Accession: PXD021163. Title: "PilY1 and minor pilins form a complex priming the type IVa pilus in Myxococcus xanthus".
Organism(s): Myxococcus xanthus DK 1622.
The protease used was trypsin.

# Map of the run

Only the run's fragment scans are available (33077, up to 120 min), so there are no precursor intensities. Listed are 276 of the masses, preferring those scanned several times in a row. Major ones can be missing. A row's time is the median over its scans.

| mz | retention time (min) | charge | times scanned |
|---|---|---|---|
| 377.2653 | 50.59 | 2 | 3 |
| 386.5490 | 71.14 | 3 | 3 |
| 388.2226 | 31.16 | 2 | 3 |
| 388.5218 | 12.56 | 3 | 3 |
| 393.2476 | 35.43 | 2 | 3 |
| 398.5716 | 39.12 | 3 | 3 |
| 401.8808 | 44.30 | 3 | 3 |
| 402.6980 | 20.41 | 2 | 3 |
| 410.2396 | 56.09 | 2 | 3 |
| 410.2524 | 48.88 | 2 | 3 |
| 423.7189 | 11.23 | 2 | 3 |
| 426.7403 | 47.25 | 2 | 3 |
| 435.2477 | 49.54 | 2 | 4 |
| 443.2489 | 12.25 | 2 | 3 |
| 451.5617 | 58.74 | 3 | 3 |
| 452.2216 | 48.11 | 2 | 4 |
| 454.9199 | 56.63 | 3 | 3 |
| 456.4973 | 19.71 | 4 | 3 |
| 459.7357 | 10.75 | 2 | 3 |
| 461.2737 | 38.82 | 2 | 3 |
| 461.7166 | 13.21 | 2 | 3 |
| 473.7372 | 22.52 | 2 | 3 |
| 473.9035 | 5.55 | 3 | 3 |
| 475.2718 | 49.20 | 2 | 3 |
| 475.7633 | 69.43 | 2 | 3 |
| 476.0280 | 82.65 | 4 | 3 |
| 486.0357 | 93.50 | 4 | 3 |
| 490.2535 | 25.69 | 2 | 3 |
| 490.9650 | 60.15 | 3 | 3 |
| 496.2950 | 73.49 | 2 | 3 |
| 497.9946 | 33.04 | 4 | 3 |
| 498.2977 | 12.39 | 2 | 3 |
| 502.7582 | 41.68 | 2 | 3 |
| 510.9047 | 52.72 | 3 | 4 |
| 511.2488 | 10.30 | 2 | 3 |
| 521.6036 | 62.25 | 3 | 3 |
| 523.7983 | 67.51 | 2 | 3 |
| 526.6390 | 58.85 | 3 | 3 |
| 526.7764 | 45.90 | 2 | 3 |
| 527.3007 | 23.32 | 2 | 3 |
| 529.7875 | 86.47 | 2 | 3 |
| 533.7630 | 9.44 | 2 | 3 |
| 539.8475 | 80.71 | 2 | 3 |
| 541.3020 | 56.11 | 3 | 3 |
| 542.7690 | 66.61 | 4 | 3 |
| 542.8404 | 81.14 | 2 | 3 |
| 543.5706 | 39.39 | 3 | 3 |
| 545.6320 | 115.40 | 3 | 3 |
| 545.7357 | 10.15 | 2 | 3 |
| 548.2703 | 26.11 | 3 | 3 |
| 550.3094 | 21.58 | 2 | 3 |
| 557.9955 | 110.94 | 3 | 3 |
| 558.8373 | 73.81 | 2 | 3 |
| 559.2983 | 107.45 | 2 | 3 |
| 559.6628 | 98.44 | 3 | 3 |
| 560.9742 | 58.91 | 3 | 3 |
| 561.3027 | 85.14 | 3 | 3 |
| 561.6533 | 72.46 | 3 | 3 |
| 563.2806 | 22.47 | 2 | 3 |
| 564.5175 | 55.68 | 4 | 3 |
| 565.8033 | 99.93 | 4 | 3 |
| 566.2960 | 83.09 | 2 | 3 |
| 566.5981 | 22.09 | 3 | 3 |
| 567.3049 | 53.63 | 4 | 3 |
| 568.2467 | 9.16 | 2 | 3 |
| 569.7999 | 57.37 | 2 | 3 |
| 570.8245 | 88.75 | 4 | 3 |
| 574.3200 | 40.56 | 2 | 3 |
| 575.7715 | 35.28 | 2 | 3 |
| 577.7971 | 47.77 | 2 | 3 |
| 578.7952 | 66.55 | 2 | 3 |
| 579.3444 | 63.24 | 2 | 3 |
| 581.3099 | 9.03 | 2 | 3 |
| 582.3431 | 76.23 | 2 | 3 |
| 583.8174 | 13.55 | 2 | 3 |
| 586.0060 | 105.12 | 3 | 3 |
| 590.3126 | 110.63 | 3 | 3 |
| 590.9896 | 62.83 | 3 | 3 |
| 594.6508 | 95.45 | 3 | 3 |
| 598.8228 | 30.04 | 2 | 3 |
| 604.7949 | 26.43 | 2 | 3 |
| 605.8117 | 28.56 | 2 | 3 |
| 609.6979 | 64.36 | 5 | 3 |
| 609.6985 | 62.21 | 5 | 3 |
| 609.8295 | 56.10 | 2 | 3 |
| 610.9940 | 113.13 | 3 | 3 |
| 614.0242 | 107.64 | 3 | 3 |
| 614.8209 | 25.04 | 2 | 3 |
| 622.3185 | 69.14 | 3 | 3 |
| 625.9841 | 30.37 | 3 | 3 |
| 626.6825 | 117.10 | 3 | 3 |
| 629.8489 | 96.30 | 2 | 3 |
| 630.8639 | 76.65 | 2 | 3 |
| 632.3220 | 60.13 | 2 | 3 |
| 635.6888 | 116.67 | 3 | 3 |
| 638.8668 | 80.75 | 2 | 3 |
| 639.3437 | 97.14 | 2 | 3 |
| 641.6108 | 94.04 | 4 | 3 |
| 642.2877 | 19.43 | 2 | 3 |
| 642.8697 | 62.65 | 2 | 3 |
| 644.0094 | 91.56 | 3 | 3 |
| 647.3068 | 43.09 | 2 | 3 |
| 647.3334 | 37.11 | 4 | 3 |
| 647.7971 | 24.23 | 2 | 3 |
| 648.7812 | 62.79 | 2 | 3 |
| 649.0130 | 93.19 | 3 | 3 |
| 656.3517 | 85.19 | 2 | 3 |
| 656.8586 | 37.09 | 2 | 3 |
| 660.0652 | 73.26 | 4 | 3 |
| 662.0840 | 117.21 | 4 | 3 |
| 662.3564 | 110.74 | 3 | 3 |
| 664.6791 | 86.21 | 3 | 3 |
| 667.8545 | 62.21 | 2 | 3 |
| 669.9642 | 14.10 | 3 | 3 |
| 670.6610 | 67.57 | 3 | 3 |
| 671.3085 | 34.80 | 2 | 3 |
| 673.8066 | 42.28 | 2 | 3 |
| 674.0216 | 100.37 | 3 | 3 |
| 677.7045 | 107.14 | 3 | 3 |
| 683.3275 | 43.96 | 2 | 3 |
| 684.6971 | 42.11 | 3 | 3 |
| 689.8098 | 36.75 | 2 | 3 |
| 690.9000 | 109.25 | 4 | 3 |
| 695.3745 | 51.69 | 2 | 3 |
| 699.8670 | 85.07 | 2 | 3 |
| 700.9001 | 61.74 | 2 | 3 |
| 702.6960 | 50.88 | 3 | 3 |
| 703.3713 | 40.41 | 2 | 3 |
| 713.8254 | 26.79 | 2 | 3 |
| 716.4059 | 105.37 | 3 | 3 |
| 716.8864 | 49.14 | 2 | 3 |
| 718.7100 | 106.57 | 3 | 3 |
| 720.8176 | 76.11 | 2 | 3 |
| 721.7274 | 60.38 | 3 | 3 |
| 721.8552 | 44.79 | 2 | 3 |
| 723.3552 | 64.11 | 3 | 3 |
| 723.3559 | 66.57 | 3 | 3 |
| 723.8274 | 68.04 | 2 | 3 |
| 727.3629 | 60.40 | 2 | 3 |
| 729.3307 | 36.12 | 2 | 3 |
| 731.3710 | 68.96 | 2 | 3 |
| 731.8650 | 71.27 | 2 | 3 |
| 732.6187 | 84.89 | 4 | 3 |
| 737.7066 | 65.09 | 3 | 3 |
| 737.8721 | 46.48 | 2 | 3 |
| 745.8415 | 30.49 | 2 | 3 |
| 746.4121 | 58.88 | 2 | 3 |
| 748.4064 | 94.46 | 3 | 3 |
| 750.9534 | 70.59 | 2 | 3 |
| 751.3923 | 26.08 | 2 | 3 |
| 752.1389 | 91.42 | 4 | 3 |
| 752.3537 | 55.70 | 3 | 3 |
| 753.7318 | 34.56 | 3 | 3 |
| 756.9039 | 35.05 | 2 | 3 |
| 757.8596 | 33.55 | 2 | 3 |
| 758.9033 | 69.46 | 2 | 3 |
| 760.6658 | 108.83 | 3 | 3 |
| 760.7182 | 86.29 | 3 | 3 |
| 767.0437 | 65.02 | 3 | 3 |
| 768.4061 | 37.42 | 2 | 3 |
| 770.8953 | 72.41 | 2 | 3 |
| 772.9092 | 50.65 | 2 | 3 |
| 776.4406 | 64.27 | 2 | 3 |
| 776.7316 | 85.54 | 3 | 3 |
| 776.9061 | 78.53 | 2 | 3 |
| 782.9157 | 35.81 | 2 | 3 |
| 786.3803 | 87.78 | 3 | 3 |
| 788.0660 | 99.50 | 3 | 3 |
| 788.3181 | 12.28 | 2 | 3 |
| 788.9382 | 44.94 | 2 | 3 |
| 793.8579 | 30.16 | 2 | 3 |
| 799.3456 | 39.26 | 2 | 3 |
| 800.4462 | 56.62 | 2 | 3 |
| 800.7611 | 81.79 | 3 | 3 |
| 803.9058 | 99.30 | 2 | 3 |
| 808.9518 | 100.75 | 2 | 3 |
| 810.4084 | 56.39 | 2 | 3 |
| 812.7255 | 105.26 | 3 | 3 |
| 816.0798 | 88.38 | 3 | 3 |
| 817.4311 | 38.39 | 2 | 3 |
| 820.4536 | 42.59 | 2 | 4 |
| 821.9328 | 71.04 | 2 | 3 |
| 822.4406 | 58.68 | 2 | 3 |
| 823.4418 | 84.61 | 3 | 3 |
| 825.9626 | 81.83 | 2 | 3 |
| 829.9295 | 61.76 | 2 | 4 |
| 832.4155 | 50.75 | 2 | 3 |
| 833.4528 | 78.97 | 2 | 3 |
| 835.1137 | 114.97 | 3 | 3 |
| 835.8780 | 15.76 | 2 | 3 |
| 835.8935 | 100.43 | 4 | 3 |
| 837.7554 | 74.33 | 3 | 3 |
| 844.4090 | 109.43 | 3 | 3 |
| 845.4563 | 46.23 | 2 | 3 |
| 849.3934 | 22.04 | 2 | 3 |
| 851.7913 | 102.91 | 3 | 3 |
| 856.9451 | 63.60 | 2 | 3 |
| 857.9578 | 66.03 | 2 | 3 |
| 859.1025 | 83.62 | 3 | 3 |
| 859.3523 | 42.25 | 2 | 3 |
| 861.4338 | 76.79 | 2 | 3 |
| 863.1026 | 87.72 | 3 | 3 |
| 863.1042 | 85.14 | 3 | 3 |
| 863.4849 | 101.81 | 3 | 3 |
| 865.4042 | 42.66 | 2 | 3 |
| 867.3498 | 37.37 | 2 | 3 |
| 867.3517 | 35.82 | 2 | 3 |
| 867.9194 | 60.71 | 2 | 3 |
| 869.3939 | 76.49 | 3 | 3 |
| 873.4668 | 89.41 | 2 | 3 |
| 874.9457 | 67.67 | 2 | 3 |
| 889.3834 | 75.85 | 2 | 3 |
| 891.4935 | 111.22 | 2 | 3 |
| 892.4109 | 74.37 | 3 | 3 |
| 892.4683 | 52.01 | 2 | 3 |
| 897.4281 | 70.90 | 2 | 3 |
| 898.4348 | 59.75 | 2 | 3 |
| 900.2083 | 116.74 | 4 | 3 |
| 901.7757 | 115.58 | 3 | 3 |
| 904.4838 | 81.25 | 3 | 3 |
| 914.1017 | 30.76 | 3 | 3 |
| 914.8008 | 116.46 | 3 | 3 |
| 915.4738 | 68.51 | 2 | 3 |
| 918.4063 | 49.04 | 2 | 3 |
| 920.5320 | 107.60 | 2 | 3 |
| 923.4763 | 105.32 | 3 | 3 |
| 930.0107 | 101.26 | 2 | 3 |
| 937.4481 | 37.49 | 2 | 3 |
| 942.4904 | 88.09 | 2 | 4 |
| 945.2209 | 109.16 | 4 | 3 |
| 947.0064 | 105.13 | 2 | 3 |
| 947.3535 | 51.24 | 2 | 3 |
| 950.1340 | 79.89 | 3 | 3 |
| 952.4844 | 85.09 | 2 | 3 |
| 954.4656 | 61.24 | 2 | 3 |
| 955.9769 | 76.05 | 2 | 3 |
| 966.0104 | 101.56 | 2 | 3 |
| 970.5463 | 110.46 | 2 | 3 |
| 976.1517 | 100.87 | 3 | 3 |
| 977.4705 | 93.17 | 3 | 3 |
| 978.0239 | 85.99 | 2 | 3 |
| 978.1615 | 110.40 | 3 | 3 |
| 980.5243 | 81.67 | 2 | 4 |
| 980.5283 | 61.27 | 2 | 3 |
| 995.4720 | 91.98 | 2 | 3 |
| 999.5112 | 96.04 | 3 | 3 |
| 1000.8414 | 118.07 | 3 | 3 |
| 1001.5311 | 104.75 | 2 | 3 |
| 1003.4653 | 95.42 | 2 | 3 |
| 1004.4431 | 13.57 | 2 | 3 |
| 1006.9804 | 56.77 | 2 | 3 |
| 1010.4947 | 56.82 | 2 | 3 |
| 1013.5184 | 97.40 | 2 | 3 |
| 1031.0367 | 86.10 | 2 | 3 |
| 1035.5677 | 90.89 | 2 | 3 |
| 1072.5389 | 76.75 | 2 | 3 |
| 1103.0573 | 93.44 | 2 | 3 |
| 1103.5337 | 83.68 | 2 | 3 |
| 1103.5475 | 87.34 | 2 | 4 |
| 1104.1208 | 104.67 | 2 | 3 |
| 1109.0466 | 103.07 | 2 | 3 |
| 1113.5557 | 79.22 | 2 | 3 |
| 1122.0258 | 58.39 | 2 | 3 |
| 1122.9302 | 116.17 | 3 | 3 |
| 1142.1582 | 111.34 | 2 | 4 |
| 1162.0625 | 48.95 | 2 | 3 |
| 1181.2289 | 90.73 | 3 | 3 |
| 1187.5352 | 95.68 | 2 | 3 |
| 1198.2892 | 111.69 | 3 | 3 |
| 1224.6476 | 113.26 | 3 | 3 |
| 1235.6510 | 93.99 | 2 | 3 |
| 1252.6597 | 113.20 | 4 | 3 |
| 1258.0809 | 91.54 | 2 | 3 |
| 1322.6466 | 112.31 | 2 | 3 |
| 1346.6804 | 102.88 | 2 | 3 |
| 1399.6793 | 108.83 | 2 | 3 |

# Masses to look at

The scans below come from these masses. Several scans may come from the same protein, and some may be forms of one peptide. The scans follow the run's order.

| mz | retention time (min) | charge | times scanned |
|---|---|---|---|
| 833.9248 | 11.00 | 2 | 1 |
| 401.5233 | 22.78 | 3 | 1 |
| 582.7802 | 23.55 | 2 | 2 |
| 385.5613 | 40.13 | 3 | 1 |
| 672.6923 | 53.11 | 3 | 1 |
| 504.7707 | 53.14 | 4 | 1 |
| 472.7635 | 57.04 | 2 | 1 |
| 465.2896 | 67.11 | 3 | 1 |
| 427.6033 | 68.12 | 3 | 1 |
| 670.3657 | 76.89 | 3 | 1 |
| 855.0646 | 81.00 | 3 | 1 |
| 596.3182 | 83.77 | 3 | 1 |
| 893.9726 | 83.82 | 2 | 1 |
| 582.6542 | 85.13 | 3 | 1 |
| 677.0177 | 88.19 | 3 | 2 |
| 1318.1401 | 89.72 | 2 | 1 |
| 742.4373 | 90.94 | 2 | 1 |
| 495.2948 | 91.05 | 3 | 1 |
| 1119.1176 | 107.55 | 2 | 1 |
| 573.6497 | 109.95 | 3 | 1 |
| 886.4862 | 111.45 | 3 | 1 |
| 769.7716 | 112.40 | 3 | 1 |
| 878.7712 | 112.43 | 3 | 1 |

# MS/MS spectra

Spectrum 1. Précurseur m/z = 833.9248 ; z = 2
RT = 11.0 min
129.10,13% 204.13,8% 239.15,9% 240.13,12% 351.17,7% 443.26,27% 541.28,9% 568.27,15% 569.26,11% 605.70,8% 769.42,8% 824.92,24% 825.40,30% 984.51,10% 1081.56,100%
Interpreted peaks:
204.13 → y(2) +GK
443.26 → y(5) +PAA
984.51 → y(11)
1081.56 → y(12) +P
541.28 → y(12) 2+
129.10 → y(1)-H2O
239.15 → b(2)-H2O
240.13 → b(2)-NH3
568.27 → b(5)-H2O
569.26 → b(5)-NH3
824.92 → prec-H2O 2+
825.40 → prec-NH3 2+
Proposed peptide: QKEEAPPSGAQTPAAGK [90%]

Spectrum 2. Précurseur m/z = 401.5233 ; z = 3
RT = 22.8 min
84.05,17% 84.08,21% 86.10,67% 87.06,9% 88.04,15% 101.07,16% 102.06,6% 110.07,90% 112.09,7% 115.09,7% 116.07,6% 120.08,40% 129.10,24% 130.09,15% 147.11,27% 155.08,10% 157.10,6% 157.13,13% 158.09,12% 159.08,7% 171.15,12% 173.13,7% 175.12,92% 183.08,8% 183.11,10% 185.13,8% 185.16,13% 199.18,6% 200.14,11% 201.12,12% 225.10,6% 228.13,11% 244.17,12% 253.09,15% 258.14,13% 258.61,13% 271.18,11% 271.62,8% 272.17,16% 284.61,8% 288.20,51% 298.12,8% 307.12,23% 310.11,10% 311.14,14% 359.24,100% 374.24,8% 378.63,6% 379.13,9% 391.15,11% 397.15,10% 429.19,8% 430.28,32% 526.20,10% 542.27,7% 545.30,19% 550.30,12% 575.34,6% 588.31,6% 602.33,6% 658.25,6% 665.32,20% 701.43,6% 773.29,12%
Interpreted peaks:
175.12 → y(1) +R
288.20 → y(2) +L
359.24 → y(3) +A
430.28 → y(4) +A
545.30 → y(5) +D
310.11 → b(3) +GDH
397.15 → b(4) +S
658.25 → b(6) +FN
773.29 → b(7) +D
158.09 → y(1)-NH3
271.18 → y(2)-NH3
379.13 → b(4)-H2O
526.20 → b(5)-H2O
378.63 → b(7)-NH3 2+
157.13 → int(AL-CO)
185.13 → int(AL)
225.10 → int(HS)
253.09 → int(DH)
86.10 → imm(L/I)
87.06 → imm(N)
88.04 → imm(D)
110.07 → imm(H)
112.09 → imm(R-NH3)
120.08 → imm(F)
Proposed peptide: GDHSFNDAALR [99%]

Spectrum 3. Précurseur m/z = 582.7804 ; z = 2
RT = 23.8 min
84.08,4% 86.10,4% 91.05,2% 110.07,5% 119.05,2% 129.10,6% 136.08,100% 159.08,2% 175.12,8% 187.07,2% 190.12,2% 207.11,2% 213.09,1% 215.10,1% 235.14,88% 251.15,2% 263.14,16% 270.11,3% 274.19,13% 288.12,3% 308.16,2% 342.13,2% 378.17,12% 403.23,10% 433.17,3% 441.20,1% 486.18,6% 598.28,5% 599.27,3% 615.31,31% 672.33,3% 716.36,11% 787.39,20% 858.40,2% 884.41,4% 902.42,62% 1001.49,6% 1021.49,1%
Interpreted peaks:
175.12 → y(1) +R
274.19 → y(2) +V
403.23 → y(3) +E
615.31 → y(5) +PD
308.16 → y(5) 2+
716.36 → y(6) +T
787.39 → y(7) +A
902.42 → y(8) +D
1001.49 → y(9) +V
263.14 → b(2) +YV
378.17 → b(3) +D
598.28 → y(5)-NH3
884.41 → y(8)-H2O
235.14 → a(2)
159.08 → int(DA-CO)
187.07 → int(DA)
213.09 → int(PD)
215.10 → int(VD)
270.11 → int(DAT-H2O)
288.12 → int(DAT)
342.13 → int(PDE)
441.20 → int(PDEV)
136.08 → imm(Y)
Proposed peptide: YVDATPDEVR [99%]

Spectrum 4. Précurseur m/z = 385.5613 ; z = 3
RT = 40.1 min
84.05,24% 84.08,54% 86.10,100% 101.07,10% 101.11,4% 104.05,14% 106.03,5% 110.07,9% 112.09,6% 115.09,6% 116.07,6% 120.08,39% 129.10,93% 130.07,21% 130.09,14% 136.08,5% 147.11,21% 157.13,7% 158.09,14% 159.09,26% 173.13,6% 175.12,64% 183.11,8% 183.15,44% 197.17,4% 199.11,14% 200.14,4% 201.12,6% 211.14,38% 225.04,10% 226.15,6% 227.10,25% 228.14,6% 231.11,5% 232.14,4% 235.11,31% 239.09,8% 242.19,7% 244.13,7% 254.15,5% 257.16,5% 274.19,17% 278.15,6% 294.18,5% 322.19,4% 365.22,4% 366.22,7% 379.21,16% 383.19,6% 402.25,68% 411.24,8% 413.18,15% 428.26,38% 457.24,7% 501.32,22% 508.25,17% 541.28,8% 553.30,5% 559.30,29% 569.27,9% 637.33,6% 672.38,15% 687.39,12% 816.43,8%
Interpreted peaks:
175.12 → y(1) +R
274.19 → y(2) +V
402.25 → y(3) +Q
501.32 → y(4) +V
687.39 → y(5) +W
816.43 → y(6) +E
457.24 → y(7) 2+ +P
242.19 → b(2) +LK
158.09 → y(1)-NH3
257.16 → y(2)-NH3
637.33 → b(5)-NH3
413.18 → int(PEW)
541.28 → int(KPEW)
84.05 → imm(E-H2O)
84.08 → imm(K-NH3)
86.10 → imm(L/I)
101.07 → imm(Q)
101.11 → imm(K)
112.09 → imm(R-NH3)
159.09 → imm(W)
Proposed peptide: LKPEWVQVR [98%]

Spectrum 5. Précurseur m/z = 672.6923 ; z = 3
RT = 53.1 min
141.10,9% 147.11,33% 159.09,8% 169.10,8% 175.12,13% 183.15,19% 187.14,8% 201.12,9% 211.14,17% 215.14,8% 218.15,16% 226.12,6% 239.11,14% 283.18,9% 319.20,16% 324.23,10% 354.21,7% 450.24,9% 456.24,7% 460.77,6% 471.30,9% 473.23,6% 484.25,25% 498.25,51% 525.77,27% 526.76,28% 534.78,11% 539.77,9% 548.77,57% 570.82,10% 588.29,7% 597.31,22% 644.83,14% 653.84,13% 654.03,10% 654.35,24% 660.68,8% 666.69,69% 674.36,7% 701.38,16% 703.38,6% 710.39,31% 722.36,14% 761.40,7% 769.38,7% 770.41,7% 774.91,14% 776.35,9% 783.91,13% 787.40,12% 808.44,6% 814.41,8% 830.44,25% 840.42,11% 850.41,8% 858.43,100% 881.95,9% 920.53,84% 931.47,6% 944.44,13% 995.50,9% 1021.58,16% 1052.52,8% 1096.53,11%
Interpreted peaks:
147.11 → y(1) +K
218.15 → y(2) +A
319.20 → y(3) +T
450.24 → y(4) +M
597.31 → y(5) +F
710.39 → y(6) +I
920.53 → y(8) +PI
460.77 → y(8) 2+
1021.58 → y(9) +T
787.40 → b(7)
858.43 → b(8) +A
995.50 → b(9) +H
498.25 → b(9) 2+
1096.53 → b(10) +T
548.77 → b(10) 2+
653.84 → b(12) 2+ +PI
783.91 → b(14) 2+ +IF
201.12 → y(2)-NH3
570.82 → y(10)-H2O 2+
769.38 → b(7)-H2O
840.42 → b(8)-H2O
539.77 → b(10)-H2O 2+
588.29 → b(11)-H2O 2+
644.83 → b(12)-H2O 2+
701.38 → b(13)-H2O 2+
774.91 → b(14)-H2O 2+
830.44 → a(8)
666.69 → prec-H2O 3+
183.15 → int(PI-CO)
211.14 → int(PI)
239.11 → int(HT)
324.23 → int(PII)
471.30 → int(PIIF)
Proposed peptide: LRAEESTAHTPIIFMTAK [99%]

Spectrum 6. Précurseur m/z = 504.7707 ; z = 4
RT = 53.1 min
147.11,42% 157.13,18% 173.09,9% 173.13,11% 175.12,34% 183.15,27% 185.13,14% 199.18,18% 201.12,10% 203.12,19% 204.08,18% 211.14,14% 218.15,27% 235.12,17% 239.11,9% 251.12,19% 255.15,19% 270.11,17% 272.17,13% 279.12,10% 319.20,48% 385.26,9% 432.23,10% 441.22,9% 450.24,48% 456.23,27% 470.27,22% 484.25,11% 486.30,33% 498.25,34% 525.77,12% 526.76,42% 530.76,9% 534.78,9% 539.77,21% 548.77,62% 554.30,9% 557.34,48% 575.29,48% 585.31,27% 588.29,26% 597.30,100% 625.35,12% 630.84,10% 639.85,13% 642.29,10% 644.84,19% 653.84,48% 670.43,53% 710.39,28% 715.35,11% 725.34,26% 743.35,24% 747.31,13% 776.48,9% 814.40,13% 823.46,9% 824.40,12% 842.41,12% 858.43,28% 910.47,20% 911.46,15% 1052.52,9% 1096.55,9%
The same neutral mass as scan 5, at another charge and at about the same time. The peaks in common include that scan's b(10) 2+, b(12) 2+, y(1), y(2), y(3), y(4), y(5) and y(6).
Interpreted peaks:
147.11 → y(1) +K
218.15 → y(2) +A
319.20 → y(3) +T
450.24 → y(4) +M
597.30 → y(5) +F
710.39 → y(6) +I
470.27 → b(4)
858.43 → b(8)
498.25 → b(9) 2+ +H
548.77 → b(10) 2+ +T
653.84 → b(12) 2+ +PI
201.12 → y(2)-NH3
432.23 → y(4)-H2O
539.77 → b(10)-H2O 2+
588.29 → b(11)-H2O 2+
644.84 → b(12)-H2O 2+
173.09 → int(TA)
183.15 → int(PI-CO)
211.14 → int(PI)
239.11 → int(HT)
251.12 → int(FM-CO)
279.12 → int(FM)
Proposed peptide: LRAEESTAHTPIIFMTAK [99%]
Probably mixed in: AAAHYQTVLATLPR, 3+, precursor 504.62. Ions: y(1) 175.12, y(2) 272.17, y(3) 385.26, y(4) 486.30, y(5) 557.34, y(6) 670.43, b(7) 743.35, b(8) 842.41

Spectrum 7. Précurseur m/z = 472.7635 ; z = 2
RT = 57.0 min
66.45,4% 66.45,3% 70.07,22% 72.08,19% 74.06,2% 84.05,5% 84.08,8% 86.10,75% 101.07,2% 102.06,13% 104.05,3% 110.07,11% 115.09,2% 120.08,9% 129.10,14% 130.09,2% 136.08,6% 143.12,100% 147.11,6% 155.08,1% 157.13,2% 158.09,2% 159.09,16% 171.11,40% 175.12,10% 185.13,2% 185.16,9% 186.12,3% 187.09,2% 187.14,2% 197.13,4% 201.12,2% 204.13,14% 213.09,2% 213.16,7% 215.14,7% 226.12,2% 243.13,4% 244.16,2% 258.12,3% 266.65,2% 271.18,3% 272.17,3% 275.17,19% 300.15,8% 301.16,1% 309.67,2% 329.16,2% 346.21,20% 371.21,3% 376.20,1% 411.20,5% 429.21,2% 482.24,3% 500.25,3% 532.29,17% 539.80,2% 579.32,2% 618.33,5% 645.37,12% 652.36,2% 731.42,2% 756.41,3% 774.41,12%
Interpreted peaks:
147.11 → y(1) +K
204.13 → y(2) +G
275.17 → y(3) +A
346.21 → y(4) +A
532.29 → y(5) +W
266.65 → y(5) 2+
645.37 → y(6) +L
774.41 → y(7) +E
171.11 → b(2) +GL
300.15 → b(3) +E
129.10 → y(1)-H2O
130.09 → y(1)-NH3
186.12 → y(2)-H2O
756.41 → y(7)-H2O
143.12 → a(2)
215.14 → int(LE-CO)
243.13 → int(LE)
258.12 → int(WA)
329.16 → int(WAA)
371.21 → int(LWA)
411.20 → int(ELW-H2O)
429.21 → int(ELW)
500.25 → int(ELWA)
84.05 → imm(E-H2O)
84.08 → imm(K-NH3)
86.10 → imm(L/I)
102.06 → imm(E)
159.09 → imm(W)
Proposed peptide: GLELWAAGK [99%]

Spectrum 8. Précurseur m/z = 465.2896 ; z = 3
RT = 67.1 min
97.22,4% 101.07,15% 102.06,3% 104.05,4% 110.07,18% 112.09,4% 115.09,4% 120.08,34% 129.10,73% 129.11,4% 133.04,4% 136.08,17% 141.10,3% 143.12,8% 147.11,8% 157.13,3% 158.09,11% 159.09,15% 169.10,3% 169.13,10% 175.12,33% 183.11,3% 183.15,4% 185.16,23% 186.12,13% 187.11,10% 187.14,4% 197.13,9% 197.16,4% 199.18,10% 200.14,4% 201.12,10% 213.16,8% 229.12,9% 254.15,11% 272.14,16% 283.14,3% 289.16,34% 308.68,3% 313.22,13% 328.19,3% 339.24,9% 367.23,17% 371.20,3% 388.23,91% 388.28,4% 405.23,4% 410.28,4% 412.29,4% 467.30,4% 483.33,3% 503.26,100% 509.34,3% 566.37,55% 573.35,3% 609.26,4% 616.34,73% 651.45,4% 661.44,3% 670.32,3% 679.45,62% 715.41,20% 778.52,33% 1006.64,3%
Interpreted peaks:
175.12 → y(1) +R
289.16 → y(3) +GG
388.23 → y(4) +V
503.26 → y(5) +D
616.34 → y(6) +I
308.68 → y(6) 2+
715.41 → y(7) +V
200.14 → b(2) +KA
313.22 → b(3) +L
410.28 → b(4) +P
509.34 → b(5) +V
566.37 → b(6) +G
679.45 → b(7) +L
778.52 → b(8) +V
1006.64 → b(10) +ID
158.09 → y(1)-NH3
272.14 → y(3)-NH3
371.20 → y(4)-NH3
183.11 → b(2)-NH3
197.13 → b(4)-NH3 2+
661.44 → b(7)-H2O
573.35 → b(12)-NH3 2+
651.45 → a(7)
185.16 → int(LV-CO)
201.12 → int(ID-CO)
213.16 → int(LV)
229.12 → int(ID)
254.15 → int(PVG)
328.19 → int(VID)
367.23 → int(LPVG)
112.09 → imm(R-NH3)
129.11 → imm(R)
Proposed peptide: KALPVGLVIDVGGR [99%]

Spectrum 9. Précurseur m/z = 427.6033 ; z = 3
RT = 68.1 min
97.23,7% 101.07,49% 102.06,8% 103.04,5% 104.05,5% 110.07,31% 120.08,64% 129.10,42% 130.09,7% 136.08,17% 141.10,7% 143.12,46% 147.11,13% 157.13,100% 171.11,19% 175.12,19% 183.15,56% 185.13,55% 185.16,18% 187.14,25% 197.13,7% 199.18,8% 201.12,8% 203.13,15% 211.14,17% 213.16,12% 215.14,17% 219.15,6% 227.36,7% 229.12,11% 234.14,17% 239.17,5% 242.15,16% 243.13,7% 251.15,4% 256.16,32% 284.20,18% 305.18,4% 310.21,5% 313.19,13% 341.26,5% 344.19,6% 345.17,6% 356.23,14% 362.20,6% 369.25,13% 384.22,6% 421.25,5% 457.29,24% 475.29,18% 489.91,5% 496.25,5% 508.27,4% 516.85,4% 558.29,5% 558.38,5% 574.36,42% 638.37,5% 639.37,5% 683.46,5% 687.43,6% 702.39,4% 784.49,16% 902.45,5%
Interpreted peaks:
147.11 → y(1) +K
234.14 → y(2) +S
362.20 → y(3) +Q
475.29 → y(4) +L
574.36 → y(5) +V
687.43 → y(6) +I
784.49 → y(7) +P
185.13 → b(2) +AL
256.16 → b(3) +A
369.25 → b(4) +I
129.10 → y(1)-H2O
130.09 → y(1)-NH3
344.19 → y(3)-H2O
345.17 → y(3)-NH3
157.13 → a(2)
341.26 → a(4)
310.21 → int(PIV)
313.19 → int(AIQ)
101.07 → imm(Q)
Proposed peptide: ALAIQPIVLQSK [99%]

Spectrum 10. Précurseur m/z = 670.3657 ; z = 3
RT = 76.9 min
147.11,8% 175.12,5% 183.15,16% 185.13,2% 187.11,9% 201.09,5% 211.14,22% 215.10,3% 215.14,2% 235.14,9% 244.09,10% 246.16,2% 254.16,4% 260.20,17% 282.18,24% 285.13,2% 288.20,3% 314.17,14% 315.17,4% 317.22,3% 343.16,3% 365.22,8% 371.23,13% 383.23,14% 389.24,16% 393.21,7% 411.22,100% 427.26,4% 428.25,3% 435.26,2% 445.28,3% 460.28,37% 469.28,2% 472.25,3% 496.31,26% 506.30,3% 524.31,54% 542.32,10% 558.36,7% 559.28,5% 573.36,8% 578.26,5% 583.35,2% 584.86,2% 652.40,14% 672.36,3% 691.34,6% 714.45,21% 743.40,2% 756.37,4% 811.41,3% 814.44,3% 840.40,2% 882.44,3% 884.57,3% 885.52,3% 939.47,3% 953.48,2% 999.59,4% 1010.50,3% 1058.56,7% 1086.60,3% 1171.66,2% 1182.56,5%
Interpreted peaks:
147.11 → y(1) +K
317.22 → y(3) +AV
445.28 → y(4) +Q
558.36 → y(5) +I
714.45 → y(7) +GV
999.59 → y(10) +DGI
244.09 → b(3) +GAD
343.16 → b(4) +V
811.41 → b(8)
882.44 → b(9) +A
939.47 → b(10) +G
1010.50 → b(11) +A
1182.56 → b(13) +DG
428.25 → y(4)-NH3
315.17 → a(4)
Proposed peptide: GADVLFHAAGADGIGVIQAVK [90%]
Probably mixed in: YVPDEHVIPFAALSPEAR, 3+, precursor 671.01. Ions: y(1) 175.12, y(2) 246.16, y(4) 472.25, y(5) 559.28, y(6) 672.36, y(7) 743.40, y(8) 814.44, y(10) 1058.56

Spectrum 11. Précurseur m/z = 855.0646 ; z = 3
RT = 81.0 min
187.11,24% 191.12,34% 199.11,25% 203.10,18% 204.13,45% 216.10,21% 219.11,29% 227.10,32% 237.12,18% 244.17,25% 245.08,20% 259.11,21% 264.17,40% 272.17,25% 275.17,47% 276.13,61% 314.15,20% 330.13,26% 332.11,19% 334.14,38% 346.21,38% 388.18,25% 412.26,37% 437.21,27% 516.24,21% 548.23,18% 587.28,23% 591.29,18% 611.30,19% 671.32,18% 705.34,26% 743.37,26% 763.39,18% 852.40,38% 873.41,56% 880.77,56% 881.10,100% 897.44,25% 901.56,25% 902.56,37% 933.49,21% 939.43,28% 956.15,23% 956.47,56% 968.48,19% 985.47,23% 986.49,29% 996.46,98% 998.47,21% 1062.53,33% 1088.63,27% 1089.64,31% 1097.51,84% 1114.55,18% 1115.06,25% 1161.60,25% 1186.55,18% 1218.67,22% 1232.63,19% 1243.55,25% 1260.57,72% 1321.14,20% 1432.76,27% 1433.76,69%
Interpreted peaks:
204.13 → y(2) +GK
275.17 → y(3) +A
346.21 → y(4) +A
591.29 → y(6) +NM
705.34 → y(7) +N
852.40 → y(8) +F
939.43 → y(9) +S
996.46 → y(10) +G
1097.51 → y(11) +T
1260.57 → y(12) +Y
203.10 → b(2) +TT
388.18 → b(4) +NA
516.24 → b(5) +Q
587.28 → b(6) +A
873.41 → b(9) +SQA
986.49 → b(10) +L
187.11 → y(2)-NH3
1243.55 → y(12)-NH3
671.32 → y(13)-H2O 2+
968.48 → b(10)-H2O
1186.55 → b(12)-H2O
Proposed peptide: TTNAQASQALMSVYTGSFNNMAAGK [90%]

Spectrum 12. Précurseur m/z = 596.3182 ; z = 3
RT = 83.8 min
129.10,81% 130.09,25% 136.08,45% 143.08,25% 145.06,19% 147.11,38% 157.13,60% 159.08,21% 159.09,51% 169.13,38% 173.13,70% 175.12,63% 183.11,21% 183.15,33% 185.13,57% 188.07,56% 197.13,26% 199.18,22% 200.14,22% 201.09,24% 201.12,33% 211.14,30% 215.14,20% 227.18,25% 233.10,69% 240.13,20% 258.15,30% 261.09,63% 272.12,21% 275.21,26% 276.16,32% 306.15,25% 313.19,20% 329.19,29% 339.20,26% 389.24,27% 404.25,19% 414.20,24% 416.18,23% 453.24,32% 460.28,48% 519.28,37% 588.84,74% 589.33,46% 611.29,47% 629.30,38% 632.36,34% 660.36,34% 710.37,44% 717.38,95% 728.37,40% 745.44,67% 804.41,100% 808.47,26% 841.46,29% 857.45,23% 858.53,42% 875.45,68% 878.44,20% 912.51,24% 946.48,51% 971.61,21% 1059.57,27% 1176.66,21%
Interpreted peaks:
147.11 → y(1) +K
276.16 → y(2) +E
389.24 → y(3) +L
460.28 → y(4) +A
660.36 → y(6) +AE
717.38 → y(7) +G
804.41 → y(8) +S
875.45 → y(9) +A
946.48 → y(10) +A
1059.57 → y(11) +L
629.30 → b(6)
728.37 → b(7) +V
841.46 → b(8) +L
912.51 → b(9) +A
130.09 → y(1)-NH3
258.15 → y(2)-H2O
857.45 → y(9)-H2O
611.29 → b(6)-H2O
710.37 → b(7)-H2O
129.10 → a(2)
272.12 → int(AEA)
159.09 → imm(W)
Proposed peptide: VGGWQTVLAASGAEALEK [99%]

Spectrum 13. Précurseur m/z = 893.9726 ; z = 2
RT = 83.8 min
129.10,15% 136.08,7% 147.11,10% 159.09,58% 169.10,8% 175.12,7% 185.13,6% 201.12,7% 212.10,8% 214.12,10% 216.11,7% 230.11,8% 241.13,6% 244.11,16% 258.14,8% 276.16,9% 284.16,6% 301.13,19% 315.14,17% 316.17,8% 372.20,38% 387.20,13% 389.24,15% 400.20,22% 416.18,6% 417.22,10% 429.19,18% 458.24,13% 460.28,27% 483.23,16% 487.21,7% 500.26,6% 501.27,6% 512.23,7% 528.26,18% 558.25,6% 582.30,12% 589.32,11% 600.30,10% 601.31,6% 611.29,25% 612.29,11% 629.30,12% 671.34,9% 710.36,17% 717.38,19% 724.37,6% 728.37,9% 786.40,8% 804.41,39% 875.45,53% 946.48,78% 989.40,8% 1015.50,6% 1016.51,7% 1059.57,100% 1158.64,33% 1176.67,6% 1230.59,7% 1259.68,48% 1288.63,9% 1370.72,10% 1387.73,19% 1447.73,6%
Same neutral mass as scan 12, in a different charge state and at about the same time. Recurring here: that scan's y(2), y(3), y(4), y(7), y(8), y(9), y(10) and y(11).
Interpreted peaks:
147.11 → y(1) +K
276.16 → y(2) +E
389.24 → y(3) +L
460.28 → y(4) +A
589.32 → y(5) +E
717.38 → y(7) +GA
804.41 → y(8) +S
875.45 → y(9) +A
946.48 → y(10) +A
1059.57 → y(11) +L
1158.64 → y(12) +V
1259.68 → y(13) +T
214.12 → b(3) +VGG
400.20 → b(4) +W
528.26 → b(5) +Q
629.30 → b(6) +T
728.37 → b(7) +V
258.14 → y(2)-H2O
786.40 → y(8)-H2O
1370.72 → y(14)-NH3
611.29 → b(6)-H2O
710.36 → b(7)-H2O
129.10 → a(2)
372.20 → a(4)
500.26 → a(5)
601.31 → a(6)
185.13 → int(LA)
201.12 → int(TV)
212.10 → int(QT-H2O)
216.11 → int(GW-CO)
230.11 → int(QT)
244.11 → int(GW)
301.13 → int(GGW)
315.14 → int(WQ)
429.19 → int(GGWQ)
159.09 → imm(W)
Proposed peptide: VGGWQTVLAASGAEALEK [99%]

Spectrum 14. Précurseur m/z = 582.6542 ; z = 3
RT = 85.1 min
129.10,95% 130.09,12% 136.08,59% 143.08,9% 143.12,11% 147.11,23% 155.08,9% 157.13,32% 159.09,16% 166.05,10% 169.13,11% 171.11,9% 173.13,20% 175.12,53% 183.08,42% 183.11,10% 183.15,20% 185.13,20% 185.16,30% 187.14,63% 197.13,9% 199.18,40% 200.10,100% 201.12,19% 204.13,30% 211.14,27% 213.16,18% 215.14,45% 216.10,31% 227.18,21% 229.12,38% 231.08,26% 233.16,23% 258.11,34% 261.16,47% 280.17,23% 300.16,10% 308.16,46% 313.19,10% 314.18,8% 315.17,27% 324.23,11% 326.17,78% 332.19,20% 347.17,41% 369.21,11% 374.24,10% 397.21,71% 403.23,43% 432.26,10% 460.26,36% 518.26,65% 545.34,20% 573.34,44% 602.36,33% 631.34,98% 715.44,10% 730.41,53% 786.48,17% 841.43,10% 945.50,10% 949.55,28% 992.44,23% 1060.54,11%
Interpreted peaks:
147.11 → y(1) +K
204.13 → y(2) +G
332.19 → y(3) +Q
403.23 → y(4) +A
518.26 → y(5) +D
631.34 → y(6) +L
730.41 → y(7) +V
945.50 → y(9) +SQ
1060.54 → y(10) +D
200.10 → b(2) +AQ
347.17 → b(3) +F
460.26 → b(4) +L
573.34 → b(5) +L
129.10 → y(1)-H2O
130.09 → y(1)-NH3
314.18 → y(3)-H2O
315.17 → y(3)-NH3
841.43 → y(8)-NH3
183.08 → b(2)-NH3
432.26 → a(4)
545.34 → a(5)
300.16 → int(LDA)
374.24 → int(FLL)
Proposed peptide: AQFLLIDSQVLDAQGK [99%]

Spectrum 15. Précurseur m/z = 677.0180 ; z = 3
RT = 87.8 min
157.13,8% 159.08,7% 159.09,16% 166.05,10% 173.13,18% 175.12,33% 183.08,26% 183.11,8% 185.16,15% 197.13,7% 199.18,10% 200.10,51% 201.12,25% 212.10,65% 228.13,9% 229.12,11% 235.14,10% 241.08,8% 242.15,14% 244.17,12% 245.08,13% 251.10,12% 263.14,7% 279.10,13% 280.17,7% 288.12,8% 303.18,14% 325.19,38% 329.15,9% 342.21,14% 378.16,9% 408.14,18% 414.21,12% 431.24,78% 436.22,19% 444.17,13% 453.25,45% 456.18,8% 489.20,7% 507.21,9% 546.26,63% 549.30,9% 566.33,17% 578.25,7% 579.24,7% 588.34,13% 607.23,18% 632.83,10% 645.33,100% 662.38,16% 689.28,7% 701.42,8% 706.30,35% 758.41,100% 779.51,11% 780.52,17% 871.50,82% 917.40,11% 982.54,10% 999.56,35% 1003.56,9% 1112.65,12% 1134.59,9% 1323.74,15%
Interpreted peaks:
175.12 → y(1) +R
303.18 → y(3) +GA
431.24 → y(4) +Q
546.26 → y(5) +D
645.33 → y(6) +V
758.41 → y(7) +L
871.50 → y(8) +L
999.56 → y(9) +Q
1112.65 → y(10) +L
1323.74 → y(12) +PN
662.38 → y(12) 2+
200.10 → b(2) +AQ
329.15 → b(3) +E
444.17 → b(4) +D
607.23 → b(5) +Y
706.30 → b(6) +V
917.40 → b(8) +PN
414.21 → y(4)-NH3
982.54 → y(9)-NH3
183.08 → b(2)-NH3
689.28 → b(6)-NH3
579.24 → a(5)
197.13 → int(VP)
212.10 → int(PN)
228.13 → int(NL)
235.14 → int(YV-CO)
242.15 → int(LQ)
245.08 → int(ED)
251.10 → int(DY-CO)
263.14 → int(YV)
279.10 → int(DY)
325.19 → int(PNL)
378.16 → int(DYV)
408.14 → int(EDY)
453.25 → int(PNLQ)
507.21 → int(EDYV)
566.33 → int(PNLQL)
Proposed peptide: AQEDYVPNLQLLVDQGAR [99%]

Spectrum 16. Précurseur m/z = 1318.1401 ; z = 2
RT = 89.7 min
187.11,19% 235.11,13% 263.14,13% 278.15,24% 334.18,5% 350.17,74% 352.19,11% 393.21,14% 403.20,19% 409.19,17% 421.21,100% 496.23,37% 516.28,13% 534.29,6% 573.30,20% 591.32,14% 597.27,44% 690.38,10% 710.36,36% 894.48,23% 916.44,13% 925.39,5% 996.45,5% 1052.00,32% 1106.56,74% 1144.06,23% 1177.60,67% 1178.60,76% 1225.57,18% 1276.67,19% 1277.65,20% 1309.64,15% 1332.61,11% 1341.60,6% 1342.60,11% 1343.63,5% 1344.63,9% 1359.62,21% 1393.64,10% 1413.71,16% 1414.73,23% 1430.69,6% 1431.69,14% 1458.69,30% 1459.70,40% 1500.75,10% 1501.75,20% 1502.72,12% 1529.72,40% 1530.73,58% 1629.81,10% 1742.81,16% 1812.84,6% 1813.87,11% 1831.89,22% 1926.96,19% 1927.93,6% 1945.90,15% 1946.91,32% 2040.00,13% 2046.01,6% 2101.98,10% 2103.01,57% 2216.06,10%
Interpreted peaks:
278.15 → y(2) +MK
409.19 → y(3) +M
496.23 → y(4) +S
597.27 → y(5) +T
710.36 → y(6) +L
894.48 → y(8) +AI
1106.56 → y(10) +PD
1177.60 → y(11) +A
1276.67 → y(12) +V
1413.71 → y(13) +H
1500.75 → y(14) +S
1945.90 → y(18)
2101.98 → y(20) +GV
187.11 → b(2) +SV
350.17 → b(3) +Y
421.21 → b(4) +A
534.29 → b(5) +I
591.32 → b(6) +G
690.38 → b(7) +V
1359.62 → b(13)
1458.69 → b(14) +V
1529.72 → b(15) +A
1812.84 → b(18) +PDA
1813.87 → y(17)-NH3
403.20 → b(4)-H2O
516.28 → b(5)-H2O
573.30 → b(6)-H2O
1341.60 → b(13)-H2O
1342.60 → b(13)-NH3
393.21 → a(4)
1430.69 → a(14)
235.11 → int(YA)
263.14 → int(VY)
334.18 → int(VYA)
1178.60 → y(11) iso1
1459.70 → b(14) iso1
1530.73 → b(15) iso1
1946.91 → y(18) iso1
Proposed peptide: SVYAIGVDSDQSHVAPDAILTSMMK [99%]

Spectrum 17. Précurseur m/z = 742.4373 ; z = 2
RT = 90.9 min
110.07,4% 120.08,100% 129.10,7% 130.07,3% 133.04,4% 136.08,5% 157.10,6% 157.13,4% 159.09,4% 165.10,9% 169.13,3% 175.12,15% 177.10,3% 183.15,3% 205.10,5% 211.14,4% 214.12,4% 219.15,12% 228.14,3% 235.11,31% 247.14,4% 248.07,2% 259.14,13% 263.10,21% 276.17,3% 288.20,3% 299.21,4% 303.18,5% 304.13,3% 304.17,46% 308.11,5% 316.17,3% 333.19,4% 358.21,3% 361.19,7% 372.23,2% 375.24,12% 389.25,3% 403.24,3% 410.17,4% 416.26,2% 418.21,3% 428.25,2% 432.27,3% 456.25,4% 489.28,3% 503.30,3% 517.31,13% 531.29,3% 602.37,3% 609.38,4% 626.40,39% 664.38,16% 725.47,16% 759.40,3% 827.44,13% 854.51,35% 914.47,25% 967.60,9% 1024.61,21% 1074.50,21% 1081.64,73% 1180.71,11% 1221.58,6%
Interpreted peaks:
175.12 → y(1) +R
303.18 → y(2) +Q
416.26 → y(3) +I
626.40 → y(5) +PL
725.47 → y(6) +V
854.51 → y(7) +E
967.60 → y(8) +I
1024.61 → y(9) +G
1081.64 → y(10) +G
1180.71 → y(11) +V
157.10 → b(2) +VG
304.17 → b(3) +F
403.24 → b(4) +V
759.40 → b(8)
609.38 → y(5)-NH3
129.10 → a(2)
276.17 → a(3)
375.24 → a(4)
177.10 → int(GF-CO)
183.15 → int(PL-CO)
205.10 → int(GF)
211.14 → int(PL)
214.12 → int(VGG)
219.15 → int(FV-CO)
228.14 → int(GGI)
247.14 → int(FV)
361.19 → int(GFVG)
120.08 → imm(F)
Proposed peptide: VGFVGGIEVPLIQR [99%]
Probably mixed in: DFFC(cam)SYFGATLR, 2+, precursor 742.34. Ions: b(2) 263.10, y(2) 288.20, y(3) 389.25, b(3) 410.17, y(5) 517.31, y(6) 664.38, y(7) 827.44, y(8) 914.47, y(9) 1074.50, y(10) 1221.58

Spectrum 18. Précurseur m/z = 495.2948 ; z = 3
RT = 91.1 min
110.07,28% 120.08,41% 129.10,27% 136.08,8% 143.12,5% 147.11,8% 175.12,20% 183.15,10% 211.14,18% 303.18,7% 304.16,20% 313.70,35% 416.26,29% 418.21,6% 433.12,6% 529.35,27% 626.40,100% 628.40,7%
The same neutral mass as scan 17, in a different charge state and at about the same time. Recurring here: that scan's b(3), y(1), y(2), y(3) and y(5).
Interpreted peaks:
175.12 → y(1) +R
303.18 → y(2) +Q
416.26 → y(3) +I
529.35 → y(4) +L
626.40 → y(5) +P
313.70 → y(5) 2+
304.16 → b(3) +VGF
129.10 → a(2)
183.15 → int(PL-CO)
211.14 → int(PL)
120.08 → imm(F)
Proposed peptide: VGFVGGIEVPLIQR [90%]

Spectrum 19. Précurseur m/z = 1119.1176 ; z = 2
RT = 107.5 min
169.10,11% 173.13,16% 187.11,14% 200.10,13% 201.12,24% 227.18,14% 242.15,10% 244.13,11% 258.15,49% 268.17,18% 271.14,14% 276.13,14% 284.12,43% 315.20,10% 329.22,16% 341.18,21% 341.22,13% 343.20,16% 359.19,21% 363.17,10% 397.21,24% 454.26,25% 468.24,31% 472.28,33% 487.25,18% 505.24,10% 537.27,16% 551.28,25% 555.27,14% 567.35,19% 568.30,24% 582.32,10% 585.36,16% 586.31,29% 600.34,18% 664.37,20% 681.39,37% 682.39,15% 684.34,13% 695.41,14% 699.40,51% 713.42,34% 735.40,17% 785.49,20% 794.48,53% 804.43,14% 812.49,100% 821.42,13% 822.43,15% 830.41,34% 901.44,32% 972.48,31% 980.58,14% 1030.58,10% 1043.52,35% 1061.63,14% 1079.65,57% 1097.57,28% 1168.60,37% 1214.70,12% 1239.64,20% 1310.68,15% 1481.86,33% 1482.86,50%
Interpreted peaks:
187.11 → y(2) +AP
258.15 → y(3) +A
227.18 → b(2) +II
472.28 → b(5) +SGT
585.36 → b(6) +I
713.42 → b(7) +Q
812.49 → b(8) +V
980.58 → b(10) +PA
1079.65 → b(11) +V
169.10 → y(2)-H2O
972.48 → y(10)-H2O
1043.52 → y(11)-H2O
1239.64 → y(13)-H2O
1310.68 → y(14)-H2O
454.26 → b(5)-H2O
567.35 → b(6)-H2O
695.41 → b(7)-H2O
794.48 → b(8)-H2O
1061.63 → b(11)-H2O
268.17 → int(VPA)
271.14 → int(QAA)
284.12 → int(PAD)
341.22 → int(IQV)
359.19 → int(ISGT)
363.17 → int(SFQ)
397.21 → int(PADL)
468.24 → int(PADLA)
551.28 → int(PAVPAD)
Proposed peptide: IISGTIQVPAVPADLASFQAAAP [90%]
Probably mixed in: SVGVVANQPAVLAGVLDIDASIK, 2+, precursor 1118.64. Ions: b(3) 244.13, b(4) 343.20, y(10) 1030.58, y(12) 1214.70, y(15) 1481.86

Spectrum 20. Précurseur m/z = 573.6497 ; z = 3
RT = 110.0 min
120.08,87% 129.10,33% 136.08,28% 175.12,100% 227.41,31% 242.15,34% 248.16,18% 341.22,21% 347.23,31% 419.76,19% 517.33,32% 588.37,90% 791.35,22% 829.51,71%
Interpreted peaks:
248.16 → y(2) +TK
347.23 → y(3) +V
517.33 → y(5) +GL
588.37 → y(6) +A
829.51 → y(9) +GAL
791.35 → b(7)
129.10 → y(1)-H2O
242.15 → int(GAL)
341.22 → int(LVGA)
120.08 → imm(F)
Proposed peptide: EQEGSFLVGALAGLVTK [90%]

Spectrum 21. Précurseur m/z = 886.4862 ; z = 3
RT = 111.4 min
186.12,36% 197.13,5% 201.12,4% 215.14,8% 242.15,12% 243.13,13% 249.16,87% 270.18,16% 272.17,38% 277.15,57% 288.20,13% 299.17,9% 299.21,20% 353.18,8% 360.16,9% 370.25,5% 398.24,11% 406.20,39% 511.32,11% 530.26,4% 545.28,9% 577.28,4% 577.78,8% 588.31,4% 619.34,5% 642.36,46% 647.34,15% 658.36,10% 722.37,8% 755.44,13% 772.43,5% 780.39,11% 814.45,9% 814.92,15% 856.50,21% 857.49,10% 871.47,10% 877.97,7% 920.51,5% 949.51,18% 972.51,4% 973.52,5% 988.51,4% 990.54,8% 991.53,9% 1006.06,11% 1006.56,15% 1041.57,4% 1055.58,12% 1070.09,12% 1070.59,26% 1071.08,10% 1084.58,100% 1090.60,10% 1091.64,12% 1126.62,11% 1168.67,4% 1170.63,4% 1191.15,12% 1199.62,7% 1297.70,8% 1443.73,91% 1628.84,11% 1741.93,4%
Interpreted peaks:
288.20 → y(2) +IR
642.36 → y(5) +PQE
755.44 → y(6) +L
856.50 → y(7) +T
1084.58 → y(9) +PM
1199.62 → y(10) +D
1443.73 → y(12) +PF
722.37 → y(12) 2+
1628.84 → y(14) +GK
814.92 → y(14) 2+
1741.93 → y(15) +I
871.47 → y(15) 2+
949.51 → y(17) 2+ +GV
1006.06 → y(18) 2+ +L
1041.57 → y(19) 2+ +A
1070.09 → y(20) 2+ +G
1126.62 → y(21) 2+ +L
1191.15 → y(22) 2+ +E
277.15 → b(2) +YL
406.20 → b(3) +E
647.34 → b(6) +LGA
249.16 → a(2)
619.34 → a(6)
186.12 → int(GK)
197.13 → int(TL-H2O)
215.14 → int(TL)
242.15 → int(LGA)
243.13 → int(LE)
270.18 → int(LGV)
299.17 → int(GALG)
299.21 → int(IGK)
360.16 → int(PFD)
1006.56 → y(18) 2+ iso1
1070.59 → y(20) 2+ iso1
Proposed peptide: YLELGALGVIGKPFDPMTLPQEIR [99%]

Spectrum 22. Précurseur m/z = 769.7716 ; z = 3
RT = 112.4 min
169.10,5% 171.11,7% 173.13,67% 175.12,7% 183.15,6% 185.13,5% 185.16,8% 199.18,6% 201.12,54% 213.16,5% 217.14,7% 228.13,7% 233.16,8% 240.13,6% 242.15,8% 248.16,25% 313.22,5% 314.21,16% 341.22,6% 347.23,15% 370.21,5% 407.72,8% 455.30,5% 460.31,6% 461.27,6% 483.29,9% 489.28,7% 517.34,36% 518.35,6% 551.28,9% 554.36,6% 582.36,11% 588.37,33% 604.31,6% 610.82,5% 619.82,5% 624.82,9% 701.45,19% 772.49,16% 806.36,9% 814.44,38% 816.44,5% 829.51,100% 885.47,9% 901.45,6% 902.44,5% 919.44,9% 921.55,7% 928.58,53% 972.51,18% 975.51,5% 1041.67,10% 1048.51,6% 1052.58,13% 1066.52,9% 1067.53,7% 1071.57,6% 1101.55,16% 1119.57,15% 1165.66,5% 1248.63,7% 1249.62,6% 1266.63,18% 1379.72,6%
Against scan 20, this peptide measures about 588.37 Da heavier. Shared peaks include scan 20's y(2), y(3), y(5), y(6) and y(9). Moved by the same mass: scan 20's b(7) to 1379.72 (b(12) here).
Interpreted peaks:
248.16 → y(2) +TK
347.23 → y(3) +V
460.31 → y(4) +L
517.34 → y(5) +G
588.37 → y(6) +A
701.45 → y(7) +L
772.49 → y(8) +A
829.51 → y(9) +G
928.58 → y(10) +V
1041.67 → y(11) +L
201.12 → b(2) +TV
314.21 → b(3) +L
461.27 → b(4) +F
975.51 → b(8)
1119.57 → b(10) +GS
1266.63 → b(11) +F
1379.72 → b(12) +L
1101.55 → b(10)-H2O
551.28 → b(10)-H2O 2+
1248.63 → b(11)-H2O
1249.62 → b(11)-NH3
624.82 → b(11)-H2O 2+
173.13 → a(2)
171.11 → int(GL)
185.13 → int(AL)
185.16 → int(VL-CO)
213.16 → int(VL)
228.13 → int(VGA)
242.15 → int(GAL)
341.22 → int(LVGA)
Proposed peptide: TVLFKEQEGSFLVGALAGLVTK [99%]

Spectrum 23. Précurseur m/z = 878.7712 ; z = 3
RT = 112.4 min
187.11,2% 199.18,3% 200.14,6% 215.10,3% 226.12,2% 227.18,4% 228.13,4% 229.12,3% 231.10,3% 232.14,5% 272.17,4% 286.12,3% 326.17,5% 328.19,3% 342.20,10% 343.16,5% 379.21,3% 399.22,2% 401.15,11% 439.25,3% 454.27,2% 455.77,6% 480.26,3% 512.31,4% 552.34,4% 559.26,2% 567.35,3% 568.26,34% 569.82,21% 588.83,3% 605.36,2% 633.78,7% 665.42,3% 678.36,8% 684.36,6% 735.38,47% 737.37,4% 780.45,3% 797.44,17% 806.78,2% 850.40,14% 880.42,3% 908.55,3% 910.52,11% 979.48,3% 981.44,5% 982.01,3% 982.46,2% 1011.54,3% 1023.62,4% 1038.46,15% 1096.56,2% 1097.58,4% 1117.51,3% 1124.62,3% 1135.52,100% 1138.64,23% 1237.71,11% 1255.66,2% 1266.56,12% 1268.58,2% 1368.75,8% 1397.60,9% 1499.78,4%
Interpreted peaks:
232.14 → y(2) +GR
379.21 → y(3) +F
480.26 → y(4) +T
678.36 → y(6) +PT
735.38 → y(7) +G
850.40 → y(8) +D
981.44 → y(9) +M
1038.46 → y(10) +G
1135.52 → y(11) +P
568.26 → y(11) 2+
1266.56 → y(12) +M
633.78 → y(12) 2+
1397.60 → y(13) +M
231.10 → b(2) +TE
684.36 → b(6)
797.44 → b(7) +I
399.22 → b(7) 2+
910.52 → b(8) +L
455.77 → b(8) 2+
1023.62 → b(9) +L
512.31 → b(9) 2+
1138.64 → b(10) +D
569.82 → b(10) 2+
1237.71 → b(11) +V
1368.75 → b(12) +M
1499.78 → b(13) +M
1117.51 → y(11)-H2O
559.26 → y(11)-H2O 2+
187.11 → int(DV-CO)
199.18 → int(LI-CO)
215.10 → int(DV)
227.18 → int(LI)
229.12 → int(DL)
286.12 → int(MPG)
326.17 → int(PDL)
328.19 → int(LDV)
342.20 → int(DLI)
401.15 → int(PGMD)
439.25 → int(PDLI)
454.27 → int(KPDL)
552.34 → int(PDLIL)
665.42 → int(PDLILL)
Proposed peptide: TEKPDLILLDVMMPGMDGPTTFGR [99%]

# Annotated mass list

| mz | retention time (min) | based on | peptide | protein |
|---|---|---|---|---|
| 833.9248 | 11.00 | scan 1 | QKEEAPPSGAQTPAAGK | Lipoprotein, BMP family (Q1D0H4) |
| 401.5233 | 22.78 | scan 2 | GDHSFNDAALR | Lipoprotein, BMP family (Q1D0H4) |
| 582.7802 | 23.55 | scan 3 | YVDATPDEVR | Lipoprotein, BMP family (Q1D0H4) |
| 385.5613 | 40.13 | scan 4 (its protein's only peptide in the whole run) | LKPEWVQVR | Tetratricopeptide repeat protein (Q1D4Q9) (rests on one peptide) |
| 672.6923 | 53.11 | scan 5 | LRAEESTAHTPIIFMTAK | Response regulator (Q1CVV1) |
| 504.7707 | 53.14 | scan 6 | LRAEESTAHTPIIFMTAK | Response regulator (Q1CVV1) |
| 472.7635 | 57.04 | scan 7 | GLELWAAGK | Lipoprotein, BMP family (Q1D0H4) |
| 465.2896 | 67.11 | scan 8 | KALPVGLVIDVGGR | Lipoprotein, BMP family (Q1D0H4) |
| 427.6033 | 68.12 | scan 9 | ALAIQPIVLQSK | Lipoprotein, BMP family (Q1D0H4) |
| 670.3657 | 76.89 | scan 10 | GADVLFHAAGADGIGVIQAVK | Lipoprotein, BMP family (Q1D0H4) |
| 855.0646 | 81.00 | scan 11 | TTNAQASQALMSVYTGSFNNMAAGK | Lipoprotein, BMP family (Q1D0H4) |
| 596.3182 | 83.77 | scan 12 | VGGWQTVLAASGAEALEK | Response regulator (Q1CVV1) |
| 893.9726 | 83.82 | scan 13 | VGGWQTVLAASGAEALEK | Response regulator (Q1CVV1) |
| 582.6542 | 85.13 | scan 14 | AQFLLIDSQVLDAQGK | Lipoprotein, BMP family (Q1D0H4) |
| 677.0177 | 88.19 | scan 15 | AQEDYVPNLQLLVDQGAR | Lipoprotein, BMP family (Q1D0H4) |
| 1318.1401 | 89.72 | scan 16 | SVYAIGVDSDQSHVAPDAILTSMMK | Lipoprotein, BMP family (Q1D0H4) |
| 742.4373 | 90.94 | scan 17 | VGFVGGIEVPLIQR | Lipoprotein, BMP family (Q1D0H4) |
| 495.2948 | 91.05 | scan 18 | VGFVGGIEVPLIQR | Lipoprotein, BMP family (Q1D0H4) |
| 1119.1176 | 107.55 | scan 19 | IISGTIQVPAVPADLASFQAAAP | Lipoprotein, BMP family (Q1D0H4) |
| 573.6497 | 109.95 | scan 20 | EQEGSFLVGALAGLVTK | Lipoprotein, BMP family (Q1D0H4) |
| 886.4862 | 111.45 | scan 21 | YLELGALGVIGKPFDPMTLPQEIR | Response regulator (Q1CVV1) |
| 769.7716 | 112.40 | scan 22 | TVLFKEQEGSFLVGALAGLVTK | Lipoprotein, BMP family (Q1D0H4) |
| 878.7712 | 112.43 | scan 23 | TEKPDLILLDVMMPGMDGPTTFGR | Response regulator (Q1CVV1) |

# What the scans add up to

- Scans 1, 2, 3, 7, 8, 9, 10, 11, 14, 15, 16, 17, 18, 19, 20 and 22: 15 peptides of Lipoprotein, BMP family (MXAN_5711, Q1D0H4). These scans cover residues 20-36, 40-73, 80-89, 105-134, 157-172, 181-202, 206-219, 230-254, 264-284, 292-316 and 374-396 of its 396 residues.
- Scans 5, 6, 12, 13, 21 and 23: 4 peptides of Response regulator (MXAN_7364, Q1CVV1). These scans cover residues 21-38, 41-82 and 91-114 of its 119 residues.